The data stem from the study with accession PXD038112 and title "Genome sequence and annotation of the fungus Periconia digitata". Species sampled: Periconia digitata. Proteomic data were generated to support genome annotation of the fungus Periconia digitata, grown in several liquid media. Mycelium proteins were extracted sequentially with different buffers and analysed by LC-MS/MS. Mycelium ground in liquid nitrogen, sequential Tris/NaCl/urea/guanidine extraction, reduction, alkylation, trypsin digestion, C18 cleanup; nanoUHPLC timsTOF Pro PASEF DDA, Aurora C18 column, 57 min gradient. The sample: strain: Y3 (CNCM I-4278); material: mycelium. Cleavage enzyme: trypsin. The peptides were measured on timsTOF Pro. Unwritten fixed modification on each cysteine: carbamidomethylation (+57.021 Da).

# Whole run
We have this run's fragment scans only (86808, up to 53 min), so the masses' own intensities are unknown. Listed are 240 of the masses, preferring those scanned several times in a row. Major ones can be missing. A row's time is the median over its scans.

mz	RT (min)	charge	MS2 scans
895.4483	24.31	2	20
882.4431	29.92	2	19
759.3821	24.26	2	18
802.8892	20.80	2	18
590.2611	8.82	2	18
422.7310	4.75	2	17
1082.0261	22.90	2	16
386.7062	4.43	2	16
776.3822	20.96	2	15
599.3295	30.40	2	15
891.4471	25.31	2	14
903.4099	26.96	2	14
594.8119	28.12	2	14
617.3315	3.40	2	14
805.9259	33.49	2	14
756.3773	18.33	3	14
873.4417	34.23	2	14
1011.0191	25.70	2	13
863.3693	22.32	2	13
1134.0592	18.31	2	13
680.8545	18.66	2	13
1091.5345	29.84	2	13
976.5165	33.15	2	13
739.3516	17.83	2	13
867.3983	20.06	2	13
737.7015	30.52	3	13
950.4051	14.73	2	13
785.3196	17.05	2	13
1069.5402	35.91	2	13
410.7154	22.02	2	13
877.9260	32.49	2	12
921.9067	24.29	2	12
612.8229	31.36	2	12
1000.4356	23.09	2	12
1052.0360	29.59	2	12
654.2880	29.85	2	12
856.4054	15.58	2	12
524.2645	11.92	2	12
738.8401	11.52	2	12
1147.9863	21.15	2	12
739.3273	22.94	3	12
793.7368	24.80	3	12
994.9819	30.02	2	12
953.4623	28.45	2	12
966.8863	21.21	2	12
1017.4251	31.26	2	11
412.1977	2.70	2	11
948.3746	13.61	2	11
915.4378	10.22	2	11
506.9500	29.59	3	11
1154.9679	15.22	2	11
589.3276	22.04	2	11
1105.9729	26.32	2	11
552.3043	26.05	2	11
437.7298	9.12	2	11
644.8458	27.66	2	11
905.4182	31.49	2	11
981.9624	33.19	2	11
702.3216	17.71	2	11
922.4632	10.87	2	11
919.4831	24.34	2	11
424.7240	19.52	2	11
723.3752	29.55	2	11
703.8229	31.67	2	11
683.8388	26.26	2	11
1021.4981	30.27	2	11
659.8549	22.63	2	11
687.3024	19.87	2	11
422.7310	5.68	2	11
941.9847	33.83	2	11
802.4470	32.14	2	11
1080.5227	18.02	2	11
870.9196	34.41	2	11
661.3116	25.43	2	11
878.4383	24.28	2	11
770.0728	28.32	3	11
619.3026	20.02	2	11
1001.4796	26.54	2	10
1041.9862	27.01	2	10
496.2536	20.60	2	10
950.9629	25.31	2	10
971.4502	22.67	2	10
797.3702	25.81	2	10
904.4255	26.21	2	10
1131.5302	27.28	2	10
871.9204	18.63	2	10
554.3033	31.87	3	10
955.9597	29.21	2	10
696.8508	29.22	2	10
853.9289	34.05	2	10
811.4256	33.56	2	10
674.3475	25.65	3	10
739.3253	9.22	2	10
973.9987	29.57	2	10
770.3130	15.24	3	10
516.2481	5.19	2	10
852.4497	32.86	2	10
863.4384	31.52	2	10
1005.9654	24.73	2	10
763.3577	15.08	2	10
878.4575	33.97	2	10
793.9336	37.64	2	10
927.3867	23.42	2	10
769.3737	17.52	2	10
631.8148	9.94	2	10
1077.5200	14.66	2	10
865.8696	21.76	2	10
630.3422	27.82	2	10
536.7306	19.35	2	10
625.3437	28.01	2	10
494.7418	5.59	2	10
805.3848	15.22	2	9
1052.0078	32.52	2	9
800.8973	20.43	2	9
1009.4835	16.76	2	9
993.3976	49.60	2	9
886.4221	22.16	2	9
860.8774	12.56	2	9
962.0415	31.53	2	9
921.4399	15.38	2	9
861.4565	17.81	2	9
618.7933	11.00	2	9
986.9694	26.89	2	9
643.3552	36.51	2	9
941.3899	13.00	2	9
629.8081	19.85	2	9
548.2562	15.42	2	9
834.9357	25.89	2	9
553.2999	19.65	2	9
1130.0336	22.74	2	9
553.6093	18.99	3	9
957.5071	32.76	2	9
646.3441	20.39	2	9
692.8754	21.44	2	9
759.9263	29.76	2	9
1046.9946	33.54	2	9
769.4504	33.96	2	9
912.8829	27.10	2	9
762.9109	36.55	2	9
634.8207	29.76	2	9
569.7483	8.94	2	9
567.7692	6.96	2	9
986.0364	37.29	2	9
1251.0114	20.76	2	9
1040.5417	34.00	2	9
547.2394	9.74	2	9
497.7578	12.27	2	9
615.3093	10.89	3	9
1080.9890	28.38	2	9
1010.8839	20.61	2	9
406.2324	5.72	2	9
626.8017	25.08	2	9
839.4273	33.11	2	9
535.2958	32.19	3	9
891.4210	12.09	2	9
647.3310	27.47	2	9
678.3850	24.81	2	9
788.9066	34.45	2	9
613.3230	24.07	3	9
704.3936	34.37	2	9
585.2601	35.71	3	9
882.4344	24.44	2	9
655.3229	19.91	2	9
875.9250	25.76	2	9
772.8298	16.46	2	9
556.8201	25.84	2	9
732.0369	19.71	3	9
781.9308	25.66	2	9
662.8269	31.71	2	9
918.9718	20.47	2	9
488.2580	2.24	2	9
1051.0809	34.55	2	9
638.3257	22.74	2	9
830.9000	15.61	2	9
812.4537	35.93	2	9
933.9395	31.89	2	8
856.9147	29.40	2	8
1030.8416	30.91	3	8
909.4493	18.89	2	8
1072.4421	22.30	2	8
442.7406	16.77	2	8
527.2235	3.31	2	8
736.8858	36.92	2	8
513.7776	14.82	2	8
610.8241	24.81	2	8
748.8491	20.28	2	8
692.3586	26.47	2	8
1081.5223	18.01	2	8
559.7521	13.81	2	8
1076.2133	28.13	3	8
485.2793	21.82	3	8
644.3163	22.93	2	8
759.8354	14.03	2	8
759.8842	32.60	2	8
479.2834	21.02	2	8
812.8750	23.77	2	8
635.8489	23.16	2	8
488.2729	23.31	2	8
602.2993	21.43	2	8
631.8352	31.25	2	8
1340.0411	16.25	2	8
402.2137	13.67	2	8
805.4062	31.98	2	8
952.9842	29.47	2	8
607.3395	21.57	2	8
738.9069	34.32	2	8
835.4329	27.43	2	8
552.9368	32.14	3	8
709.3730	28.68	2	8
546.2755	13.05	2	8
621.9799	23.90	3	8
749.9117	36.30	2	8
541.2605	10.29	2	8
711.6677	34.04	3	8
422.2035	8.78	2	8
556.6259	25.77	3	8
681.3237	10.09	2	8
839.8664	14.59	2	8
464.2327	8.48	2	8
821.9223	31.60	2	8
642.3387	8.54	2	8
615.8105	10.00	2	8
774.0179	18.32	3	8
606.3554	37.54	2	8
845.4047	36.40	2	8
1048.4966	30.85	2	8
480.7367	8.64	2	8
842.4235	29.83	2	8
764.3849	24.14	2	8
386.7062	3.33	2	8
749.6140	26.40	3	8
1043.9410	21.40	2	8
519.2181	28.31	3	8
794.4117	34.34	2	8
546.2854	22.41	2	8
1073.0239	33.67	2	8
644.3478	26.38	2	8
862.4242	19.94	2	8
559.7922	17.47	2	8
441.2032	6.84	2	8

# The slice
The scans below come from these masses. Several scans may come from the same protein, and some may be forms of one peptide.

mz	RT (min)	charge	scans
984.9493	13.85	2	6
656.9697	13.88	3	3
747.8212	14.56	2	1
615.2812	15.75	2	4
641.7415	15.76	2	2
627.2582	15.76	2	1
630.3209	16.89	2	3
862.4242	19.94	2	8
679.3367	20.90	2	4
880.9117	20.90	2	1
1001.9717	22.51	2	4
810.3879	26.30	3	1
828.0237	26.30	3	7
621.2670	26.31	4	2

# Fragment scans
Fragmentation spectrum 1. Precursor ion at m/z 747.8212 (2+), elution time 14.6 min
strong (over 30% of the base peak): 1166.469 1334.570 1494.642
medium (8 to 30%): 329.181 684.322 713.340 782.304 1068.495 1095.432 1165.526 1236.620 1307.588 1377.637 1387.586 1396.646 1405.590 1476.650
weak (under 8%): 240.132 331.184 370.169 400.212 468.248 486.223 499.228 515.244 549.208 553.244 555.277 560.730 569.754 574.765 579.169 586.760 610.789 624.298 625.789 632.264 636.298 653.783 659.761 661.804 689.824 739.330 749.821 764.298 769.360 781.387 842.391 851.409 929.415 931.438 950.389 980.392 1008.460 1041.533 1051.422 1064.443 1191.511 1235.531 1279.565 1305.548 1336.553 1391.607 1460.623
Best candidate: GKNS[Phospho]VSEPTDAPAAA
ID confidence: 0.90
Source protein: Uncharacterized protein (PDIGIT_LOCUS7175, A0A9W4UFV2)
Annotation: 1494.642: parent; 1166.469: b11; 1334.570: b13; 782.304: b7; 1405.590: b14; 713.340: y8; 1165.526: b12-H3PO4; 1387.586: b14-H2O; 329.181: y4; 1068.495: b11-H3PO4; 1095.432: b10; 684.322: b7-H3PO4; 468.248: b5-H3PO4; 632.264: b12²⁺; 929.415: y10; 499.228: b10-H3PO4²⁺; 764.298: b7-H2O; 842.391: y9; 240.132: APA internal; 980.392: b9; 400.212: y5; 515.244: y6; 781.387: b8-H3PO4; 549.208: b5-NH3

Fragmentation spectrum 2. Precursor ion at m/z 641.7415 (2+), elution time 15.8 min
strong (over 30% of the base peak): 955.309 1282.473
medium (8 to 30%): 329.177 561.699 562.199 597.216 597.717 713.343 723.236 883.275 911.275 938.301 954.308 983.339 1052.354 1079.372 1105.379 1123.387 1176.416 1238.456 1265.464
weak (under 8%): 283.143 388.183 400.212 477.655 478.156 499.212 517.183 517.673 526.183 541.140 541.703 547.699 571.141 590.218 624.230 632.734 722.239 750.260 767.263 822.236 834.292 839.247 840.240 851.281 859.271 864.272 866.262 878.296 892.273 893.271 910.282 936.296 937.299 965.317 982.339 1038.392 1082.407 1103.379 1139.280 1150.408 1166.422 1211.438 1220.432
Best candidate: NSVSEPTDAPAAA + an iron(III) ion in place of three protons (+52.911 Da) (site open)
ID confidence: 0.40
Source protein: Uncharacterized protein (PDIGIT_LOCUS7175, A0A9W4UFV2), if the peptide is right
Annotation: 1282.473: parent; 329.177: y4; 954.308: b9; 1176.416: b12-NH3; 1105.379: b11-NH3; 713.343: y8; 883.275: b8; 632.734: parent-H2O²⁺; 982.339: y10; 936.296: b9-H2O; 1150.408: y12-H2O; 283.143: b3-H2O; 400.212: y5; 388.183: b4

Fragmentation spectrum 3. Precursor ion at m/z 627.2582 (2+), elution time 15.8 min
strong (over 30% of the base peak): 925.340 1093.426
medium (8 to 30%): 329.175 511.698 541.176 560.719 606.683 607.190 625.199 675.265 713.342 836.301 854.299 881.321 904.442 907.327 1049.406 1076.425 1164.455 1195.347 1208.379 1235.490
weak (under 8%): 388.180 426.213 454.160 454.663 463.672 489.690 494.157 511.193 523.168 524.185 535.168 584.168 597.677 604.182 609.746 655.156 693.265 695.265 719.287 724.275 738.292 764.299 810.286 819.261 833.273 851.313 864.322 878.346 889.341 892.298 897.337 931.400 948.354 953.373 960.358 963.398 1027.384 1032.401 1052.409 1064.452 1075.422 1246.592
Against scan 1, this peptide measures about 241.13 Da lighter. Recurring here: that scan's y4 and y8. Shifted by that mass: that scan's b7 to 541.176 (b5 here), b10 to 854.299 (b8 here), b11 to 925.340 (b9 here), b13 to 1093.426 (b11 here), b14 to 1164.455 (b12 here).
Best candidate: NSVSEPTDAPAAA and an aluminium ion in place of three protons (+23.958 Da), position not fixed by the fragments
ID confidence: 0.90
Source protein: Uncharacterized protein (PDIGIT_LOCUS7175, A0A9W4UFV2)
Annotation: 925.340: b9; 1093.426: b11; 1164.455: b12; 836.301: b8-H2O; 329.175: y4; 541.176: b5; 713.342: y8; 854.299: b8; 907.327: b9-H2O; 1075.422: b11-H2O; 953.373: y10; 523.168: b5-H2O; 388.180: b4

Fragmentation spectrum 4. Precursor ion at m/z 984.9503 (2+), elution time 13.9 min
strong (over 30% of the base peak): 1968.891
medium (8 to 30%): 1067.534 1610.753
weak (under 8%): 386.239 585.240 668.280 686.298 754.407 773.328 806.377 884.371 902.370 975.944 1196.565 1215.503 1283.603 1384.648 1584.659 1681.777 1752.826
Best candidate: ESAAPETSEPSEPAAEPAAK
ID confidence: 0.90
Source protein: Uncharacterized protein (PDIGIT_LOCUS7175, A0A9W4UFV2)
Annotation: 1968.891: parent; 1610.753: y16; 1067.534: y11; 902.370: b9; 754.407: y8; 1681.777: y17; 884.371: b9-H2O; 386.239: y4; 1752.826: y18; 1196.565: y12; 975.944: parent-H2O²⁺; 773.328: b8; 686.298: b7; 1215.503: b12; 1384.648: y14; 1283.603: y13; 668.280: b7-H2O; 585.240: b6

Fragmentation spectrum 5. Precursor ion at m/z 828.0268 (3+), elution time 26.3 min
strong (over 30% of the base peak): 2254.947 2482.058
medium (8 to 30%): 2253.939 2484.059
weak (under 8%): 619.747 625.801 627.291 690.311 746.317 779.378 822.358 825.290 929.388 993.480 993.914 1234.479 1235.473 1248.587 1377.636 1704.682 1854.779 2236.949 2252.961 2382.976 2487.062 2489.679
Best candidate: VEPTAEAAPSVEPSADVVSEESTK and an iron(III) ion in place of three protons (+52.911 Da), position not fixed by the fragments
ID confidence: 0.40
Source protein: Uncharacterized protein (PDIGIT_LOCUS7175, A0A9W4UFV2), if the peptide is right
Annotation: 2482.058: parent; 2254.947: y22 13C; 2253.939: y22; 1248.587: y12; 1235.473: b12 13C; 2382.976: y23; 1234.479: b12; 822.358: parent-NH3³⁺; 2236.949: y22-NH3; 993.480: y9; 779.378: y7; 1377.636: y13

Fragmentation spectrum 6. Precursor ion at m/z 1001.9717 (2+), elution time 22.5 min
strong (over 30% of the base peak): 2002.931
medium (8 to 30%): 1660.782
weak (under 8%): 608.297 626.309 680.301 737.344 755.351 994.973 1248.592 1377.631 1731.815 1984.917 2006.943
Best candidate: AEAAPSVEPSADVVSEESTK
ID confidence: 0.90
Source protein: Uncharacterized protein (PDIGIT_LOCUS7175, A0A9W4UFV2)
Annotation: 2002.931: parent; 1660.782: y16; 755.351: b8; 1731.815: y17; 1248.592: y12; 626.309: b7; 1377.631: y13; 608.297: b7-H2O; 680.301: y6; 737.344: b8-H2O

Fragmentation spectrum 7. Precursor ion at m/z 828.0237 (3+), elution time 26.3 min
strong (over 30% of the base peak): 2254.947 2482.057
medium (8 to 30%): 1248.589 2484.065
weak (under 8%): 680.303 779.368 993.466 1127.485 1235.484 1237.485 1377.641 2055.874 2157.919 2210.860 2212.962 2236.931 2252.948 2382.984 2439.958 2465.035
Best candidate: VEPTAEAAPSVEPSADVVSEESTK + an iron(III) ion in place of three protons (+52.911 Da) (site open)
ID confidence: 0.40
Source protein: Uncharacterized protein (PDIGIT_LOCUS7175, A0A9W4UFV2), if the peptide is right
Annotation: 2482.057: parent; 1248.589: y12; 2236.931: y22-NH3; 2382.984: y23; 993.466: y9; 2055.874: y20; 779.368: y7; 680.303: y6; 1127.485: y22²⁺

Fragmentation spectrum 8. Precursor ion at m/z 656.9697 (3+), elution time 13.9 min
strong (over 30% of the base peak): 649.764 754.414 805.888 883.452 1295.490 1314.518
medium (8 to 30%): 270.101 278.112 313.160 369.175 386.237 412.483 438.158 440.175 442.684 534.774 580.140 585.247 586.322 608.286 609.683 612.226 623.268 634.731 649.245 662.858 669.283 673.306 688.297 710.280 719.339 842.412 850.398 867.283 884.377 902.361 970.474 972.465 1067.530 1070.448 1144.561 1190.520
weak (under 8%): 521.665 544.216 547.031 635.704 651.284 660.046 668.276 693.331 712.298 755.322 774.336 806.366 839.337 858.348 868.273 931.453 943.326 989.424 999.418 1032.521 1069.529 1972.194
Same neutral mass as scan 4, at another charge and at about the same time. The peaks in common include scan 4's b6, b9, y4, y8 and y11.
Best candidate: ESAAPETSEPSEPAAEPAAK
ID confidence: 0.90
Source protein: Uncharacterized protein (PDIGIT_LOCUS7175, A0A9W4UFV2)
Annotation: 754.414: y8; 883.452: y9; 805.888: y16²⁺; 1067.530: y11; 369.175: AAPE internal; 970.474: y10; 386.237: y4; 902.361: b9; 585.247: b6; 586.322: y6; 884.377: b9-H2O; 755.322: b8-H2O; 999.418: b10; 668.276: b7-H2O; 651.284: parent-NH3³⁺

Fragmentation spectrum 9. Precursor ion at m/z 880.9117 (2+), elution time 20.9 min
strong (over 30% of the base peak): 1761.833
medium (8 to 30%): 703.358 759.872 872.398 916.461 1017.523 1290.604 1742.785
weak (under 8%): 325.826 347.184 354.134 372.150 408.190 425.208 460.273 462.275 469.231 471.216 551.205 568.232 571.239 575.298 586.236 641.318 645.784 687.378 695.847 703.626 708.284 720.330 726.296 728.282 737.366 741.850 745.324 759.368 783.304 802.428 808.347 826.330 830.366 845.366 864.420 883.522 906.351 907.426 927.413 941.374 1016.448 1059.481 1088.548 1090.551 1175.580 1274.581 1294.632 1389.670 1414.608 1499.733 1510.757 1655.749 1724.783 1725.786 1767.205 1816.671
Best candidate: ENQVDSATNVQDLAEK
ID confidence: 0.99
Source protein: Uncharacterized protein (PDIGIT_LOCUS10486, A0A9W4UKJ5)
Annotation: 1290.604: y12; 703.358: y6; 1017.523: y9; 916.461: y8; 872.398: parent-NH3²⁺; 1088.548: y10; 471.216: b4; 372.150: b3; 1389.670: y13; 575.298: y5; 845.366: b8; 726.296: b7-H2O; 1499.733: y14-H2O; 759.368: y14²⁺; 1175.580: y11; 568.232: b5-H2O; 802.428: y7; 347.184: y3; 460.273: y4; 941.374: b9-H2O; 586.236: b5; 354.134: b3-H2O

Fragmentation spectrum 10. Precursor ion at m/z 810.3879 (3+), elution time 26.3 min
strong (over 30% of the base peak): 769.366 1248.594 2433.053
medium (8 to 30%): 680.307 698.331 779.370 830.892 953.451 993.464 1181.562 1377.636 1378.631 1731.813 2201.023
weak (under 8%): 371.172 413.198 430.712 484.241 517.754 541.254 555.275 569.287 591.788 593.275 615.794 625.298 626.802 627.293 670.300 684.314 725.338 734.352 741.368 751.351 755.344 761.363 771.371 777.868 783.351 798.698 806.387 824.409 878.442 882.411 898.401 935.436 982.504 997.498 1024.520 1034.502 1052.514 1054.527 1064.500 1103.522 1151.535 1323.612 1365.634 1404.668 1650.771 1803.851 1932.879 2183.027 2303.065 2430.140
Relative to scan 6, this peptide measures about 426.21 Da heavier. Shared peaks include scan 6's y6, y12, y13 and y17. Moved by the same mass: scan 6's b7 to 1052.514 (b11 here), b8 to 1181.562 (b12 here).
Best candidate: VEPTAEAAPSVEPSADVVSEESTK
ID confidence: 0.99
Source protein: Uncharacterized protein (PDIGIT_LOCUS7175, A0A9W4UFV2)
Annotation: 1248.594: y12; 769.366: b8; 1181.562: b12; 830.892: y16²⁺; 2201.023: y22; 953.451: b10; 779.370: y7; 1378.631: y13 13C; 993.464: y9; 698.331: b7; 1731.813: y17; 1377.636: y13; 680.307: y6; 627.293: b6; 1650.771: b17; 1052.514: b11; 1064.500: y10; 935.436: b10-H2O; 413.198: PSVE internal; 878.442: y8; 2183.027: y22-H2O; 593.275: y5; 1151.535: y11; 615.794: y12-H2O²⁺; 541.254: PTAEAA internal; 751.351: b8-H2O; 1365.634: b14; 569.287: PSADVV internal; 761.363: y7-H2O; 430.712: y8-H2O²⁺; 741.368: a8; 734.352: y22³⁺; 1034.502: b11-H2O; 1024.520: a11

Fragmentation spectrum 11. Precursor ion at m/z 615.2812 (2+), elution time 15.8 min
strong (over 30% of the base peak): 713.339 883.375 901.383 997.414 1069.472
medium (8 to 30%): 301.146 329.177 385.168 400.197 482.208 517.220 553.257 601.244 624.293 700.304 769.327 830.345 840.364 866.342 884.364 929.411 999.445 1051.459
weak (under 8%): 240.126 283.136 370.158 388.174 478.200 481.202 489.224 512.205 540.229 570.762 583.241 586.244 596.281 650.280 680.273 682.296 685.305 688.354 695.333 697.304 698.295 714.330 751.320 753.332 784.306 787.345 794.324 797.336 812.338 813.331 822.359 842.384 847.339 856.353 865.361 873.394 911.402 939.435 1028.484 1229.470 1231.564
Relative to scan 3, the neutral mass is about 23.95 Da lighter. Shared peaks include that scan's b4, y4 and y8. Moved by the same mass: that scan's b5 to 517.220, b8 to 830.345, b9 to 901.383, b11 to 1069.472, y10 to 929.411.
Best candidate: NSVSEPTDAPAAA
ID confidence: 0.99
Source protein: Uncharacterized protein (PDIGIT_LOCUS7175, A0A9W4UFV2)
Annotation: 901.383: b9; 713.339: y8; 1069.472: b11; 883.375: b9-H2O; 830.345: b8; 329.177: y4; 553.257: PTDAPA internal; 1051.459: b11-H2O; 517.220: b5; 884.364: b9-NH3; 929.411: y10; 385.168: PTDA internal; 301.146: b3; 813.331: b8-NH3; 283.136: b3-H2O; 697.304: b7-H2O; 842.384: y9; 812.338: b8-H2O; 489.224: a5; 1028.484: y11; 388.174: b4; 911.402: y10-H2O; 695.333: y8-H2O; 698.295: b7-NH3

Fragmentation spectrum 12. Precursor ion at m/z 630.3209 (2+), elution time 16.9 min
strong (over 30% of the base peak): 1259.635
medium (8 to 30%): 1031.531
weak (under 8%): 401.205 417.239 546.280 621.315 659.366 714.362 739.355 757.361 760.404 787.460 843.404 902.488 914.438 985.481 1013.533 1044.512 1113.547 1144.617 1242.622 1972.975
Best candidate: DLEDKLEAAQK
ID confidence: 0.99
Source protein: Uncharacterized protein (PDIGIT_LOCUS7175, A0A9W4UFV2)
Annotation: 1259.635: parent; 1031.531: y9; 902.488: y8; 659.366: y6; 843.404: b7; 1113.547: b10; 546.280: y5; 1144.617: y10; 621.315: parent-H2O²⁺; 985.481: b9; 914.438: b8; 714.362: b6; 787.460: y7; 1013.533: y9-H2O; 417.239: y4

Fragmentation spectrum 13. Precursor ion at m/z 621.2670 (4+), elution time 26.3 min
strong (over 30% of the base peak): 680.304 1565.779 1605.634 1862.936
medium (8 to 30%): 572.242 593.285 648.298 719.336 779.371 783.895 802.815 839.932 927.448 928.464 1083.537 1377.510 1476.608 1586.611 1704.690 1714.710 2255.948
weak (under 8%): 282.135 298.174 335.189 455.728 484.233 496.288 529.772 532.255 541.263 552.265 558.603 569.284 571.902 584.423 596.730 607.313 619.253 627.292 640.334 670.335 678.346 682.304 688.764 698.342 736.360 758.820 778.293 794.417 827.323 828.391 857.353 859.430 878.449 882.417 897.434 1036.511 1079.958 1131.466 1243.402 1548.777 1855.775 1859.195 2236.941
Best candidate: VEPTAEAAPSVEPSADVVSEESTK plus an iron(III) ion in place of three protons (+52.911 Da), site not determined
ID confidence: 0.40
Source protein: Uncharacterized protein (PDIGIT_LOCUS7175, A0A9W4UFV2), if the peptide is right
Annotation: 680.304: y6; 779.371: y7; 1586.611: b16-H2O; 593.285: y5; 2236.941: y22-NH3; 1855.775: y18; 698.342: b7; 878.449: y8; 335.189: y3; 857.353: y16²⁺; 627.292: b6; 541.263: PTAEAA internal; 298.174: a3; 670.335: a7

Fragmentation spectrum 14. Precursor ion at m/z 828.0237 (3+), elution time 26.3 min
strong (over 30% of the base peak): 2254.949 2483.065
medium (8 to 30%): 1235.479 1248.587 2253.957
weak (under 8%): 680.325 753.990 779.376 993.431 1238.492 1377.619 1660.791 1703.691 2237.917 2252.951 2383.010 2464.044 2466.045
Best candidate: unknown

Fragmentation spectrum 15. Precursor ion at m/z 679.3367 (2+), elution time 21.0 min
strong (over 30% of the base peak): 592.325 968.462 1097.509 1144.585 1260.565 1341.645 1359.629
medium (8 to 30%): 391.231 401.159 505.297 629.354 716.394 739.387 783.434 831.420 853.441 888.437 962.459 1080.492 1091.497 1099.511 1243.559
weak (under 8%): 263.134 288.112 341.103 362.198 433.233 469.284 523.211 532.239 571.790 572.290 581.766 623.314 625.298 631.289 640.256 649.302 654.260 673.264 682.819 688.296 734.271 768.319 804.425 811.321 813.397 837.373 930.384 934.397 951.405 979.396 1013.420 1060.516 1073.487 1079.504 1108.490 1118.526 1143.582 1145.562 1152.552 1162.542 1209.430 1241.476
Best candidate: unknown

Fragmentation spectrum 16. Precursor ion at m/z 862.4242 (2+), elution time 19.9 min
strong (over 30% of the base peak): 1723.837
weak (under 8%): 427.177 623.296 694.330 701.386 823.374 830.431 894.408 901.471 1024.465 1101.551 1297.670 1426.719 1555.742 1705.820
Best candidate: PAEEPVAEAEPQTLSR
ID confidence: 0.99
Source protein: Uncharacterized protein (PDIGIT_LOCUS7175, A0A9W4UFV2)
Annotation: 1723.837: parent; 1297.670: y12; 701.386: y6; 901.471: y8; 427.177: b4; 694.330: b7; 623.296: b6; 823.374: b8; 1101.551: y10; 830.431: y7; 1426.719: y13; 894.408: b9; 1555.742: y14

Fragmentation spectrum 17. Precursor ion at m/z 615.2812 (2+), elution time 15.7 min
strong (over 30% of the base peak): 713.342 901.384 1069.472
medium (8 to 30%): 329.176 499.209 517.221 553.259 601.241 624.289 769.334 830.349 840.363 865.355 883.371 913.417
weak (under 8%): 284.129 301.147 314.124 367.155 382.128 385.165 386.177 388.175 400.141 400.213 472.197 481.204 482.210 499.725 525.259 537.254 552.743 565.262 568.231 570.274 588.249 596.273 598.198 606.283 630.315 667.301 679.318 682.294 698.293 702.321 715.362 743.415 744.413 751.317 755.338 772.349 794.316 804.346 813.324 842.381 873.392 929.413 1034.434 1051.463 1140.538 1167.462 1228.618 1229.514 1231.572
The same precursor as scan 11 and at about the same time. Recurring here: scan 11's b5, b8, b9, b11, y4, y8, y9 and y10.
Best candidate: NSVSEPTDAPAAA
ID confidence: 0.99
Source protein: Uncharacterized protein (PDIGIT_LOCUS7175, A0A9W4UFV2)
Annotation: 901.384: b9; 1069.472: b11; 713.342: y8; 883.371: b9-H2O; 830.349: b8; 517.221: b5; 499.209: b5-H2O; 329.176: y4; 553.259: PTDAPA internal; 929.413: y10; 400.213: y5; 813.324: b8-NH3; 606.283: parent-H2O²⁺; 842.381: y9; 698.293: b7-NH3; 1051.463: b11-H2O; 873.392: a9; 301.147: b3; 388.175: b4; 596.273: b6-H2O

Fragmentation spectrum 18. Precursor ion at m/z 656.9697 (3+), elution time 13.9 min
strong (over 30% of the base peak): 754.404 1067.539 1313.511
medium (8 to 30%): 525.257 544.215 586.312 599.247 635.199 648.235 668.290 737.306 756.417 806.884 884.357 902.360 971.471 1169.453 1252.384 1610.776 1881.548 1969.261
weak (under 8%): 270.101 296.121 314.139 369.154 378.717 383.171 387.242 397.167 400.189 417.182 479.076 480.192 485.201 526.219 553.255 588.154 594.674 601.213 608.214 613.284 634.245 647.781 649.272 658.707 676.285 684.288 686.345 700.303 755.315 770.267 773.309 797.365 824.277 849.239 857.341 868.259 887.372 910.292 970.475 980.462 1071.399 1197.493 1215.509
The same precursor as scan 8 and at about the same time. The peaks in common include scan 8's b9, y6, y8, y10 and y11.
Best candidate: ESAAPETSEPSEPAAEPAAK
ID confidence: 0.90
Source protein: Uncharacterized protein (PDIGIT_LOCUS7175, A0A9W4UFV2)
Annotation: 754.404: y8; 1067.539: y11; 902.360: b9; 586.312: y6; 1610.776: y16; 525.257: y11-H2O²⁺; 668.290: b7-H2O; 884.357: b9-H2O; 1197.493: b12-H2O; 755.315: b8-H2O; 797.365: y16-NH3²⁺; 970.475: y10; 1215.509: b12; 553.255: PSEPAA internal

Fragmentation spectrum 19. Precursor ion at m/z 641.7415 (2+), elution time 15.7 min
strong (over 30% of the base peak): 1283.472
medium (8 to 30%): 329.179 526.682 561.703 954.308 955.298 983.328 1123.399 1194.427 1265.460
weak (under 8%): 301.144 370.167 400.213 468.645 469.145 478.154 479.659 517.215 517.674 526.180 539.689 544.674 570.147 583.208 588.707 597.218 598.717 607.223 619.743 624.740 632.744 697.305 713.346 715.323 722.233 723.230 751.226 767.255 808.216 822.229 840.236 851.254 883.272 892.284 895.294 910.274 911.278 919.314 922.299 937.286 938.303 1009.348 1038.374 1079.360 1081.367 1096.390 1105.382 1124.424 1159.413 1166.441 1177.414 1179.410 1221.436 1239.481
Best candidate: NSVSEPTDAPAAA and an iron(III) ion in place of three protons (+52.911 Da), position not fixed by the fragments
ID confidence: 0.40
Source protein: Uncharacterized protein (PDIGIT_LOCUS7175, A0A9W4UFV2), if the peptide is right
Annotation: 954.308: b9; 329.179: y4; 1105.382: b11-NH3; 883.272: b8; 570.147: b5; 713.346: y8; 937.286: b9-NH3; 632.744: parent-H2O²⁺; 895.294: y9; 370.167: b4-H2O; 400.213: y5

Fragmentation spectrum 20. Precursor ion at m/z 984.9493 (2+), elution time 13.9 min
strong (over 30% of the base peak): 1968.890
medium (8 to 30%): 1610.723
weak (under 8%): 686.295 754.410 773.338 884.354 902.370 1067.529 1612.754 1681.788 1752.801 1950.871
The same precursor as scan 4 and at about the same time. The peaks in common include that scan's b7, b8, b9, y8, y11, y16, y17 and y18.
Best candidate: ESAAPETSEPSEPAAEPAAK
ID confidence: 0.90
Source protein: Uncharacterized protein (PDIGIT_LOCUS7175, A0A9W4UFV2)
Annotation: 1968.890: parent; 1610.723: y16; 1067.529: y11; 902.370: b9; 754.410: y8; 1681.788: y17; 884.354: b9-H2O; 773.338: b8; 1752.801: y18; 686.295: b7

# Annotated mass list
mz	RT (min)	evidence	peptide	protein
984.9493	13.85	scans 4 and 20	ESAAPETSEPSEPAAEPAAK	Uncharacterized protein (A0A9W4UFV2)
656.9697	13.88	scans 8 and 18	ESAAPETSEPSEPAAEPAAK	Uncharacterized protein (A0A9W4UFV2)
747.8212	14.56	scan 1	GKNS[Phospho]VSEPTDAPAAA	Uncharacterized protein (A0A9W4UFV2)
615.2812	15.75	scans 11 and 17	NSVSEPTDAPAAA	Uncharacterized protein (A0A9W4UFV2)
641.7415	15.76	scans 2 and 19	NSVSEPTDAPAAA and an iron(III) ion in place of three protons (+52.911 Da), position not fixed by the fragments (only a guess)	Uncharacterized protein (A0A9W4UFV2), if the peptide is right
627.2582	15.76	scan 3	NSVSEPTDAPAAA with an aluminium ion in place of three protons (+23.958 Da); the site is not settled	Uncharacterized protein (A0A9W4UFV2)
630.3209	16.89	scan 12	DLEDKLEAAQK	Uncharacterized protein (A0A9W4UFV2)
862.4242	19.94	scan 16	PAEEPVAEAEPQTLSR	Uncharacterized protein (A0A9W4UFV2)
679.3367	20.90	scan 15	unknown	-
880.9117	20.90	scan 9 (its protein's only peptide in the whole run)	ENQVDSATNVQDLAEK	Uncharacterized protein (A0A9W4UKJ5) (rests on one peptide)
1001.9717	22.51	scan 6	AEAAPSVEPSADVVSEESTK	Uncharacterized protein (A0A9W4UFV2)
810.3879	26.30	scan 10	VEPTAEAAPSVEPSADVVSEESTK	Uncharacterized protein (A0A9W4UFV2)
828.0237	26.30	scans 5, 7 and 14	VEPTAEAAPSVEPSADVVSEESTK with an iron(III) ion in place of three protons (+52.911 Da) (unlocalised) (only a guess)	Uncharacterized protein (A0A9W4UFV2), if the peptide is right
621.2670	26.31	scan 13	VEPTAEAAPSVEPSADVVSEESTK and an iron(III) ion in place of three protons (+52.911 Da), position not fixed by the fragments (only a guess)	Uncharacterized protein (A0A9W4UFV2), if the peptide is right

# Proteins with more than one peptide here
- Scans 1, 3, 4, 6, 8, 10, 11, 12, 16, 17, 18 and 20: 7 peptides of Uncharacterized protein (PDIGIT_LOCUS7175, A0A9W4UFV2). These scans cover residues 1207-1217, 1236-1295 and 1306-1320 of its 1320 residues. Scans 2, 5, 7, 13 and 19 may belong here too.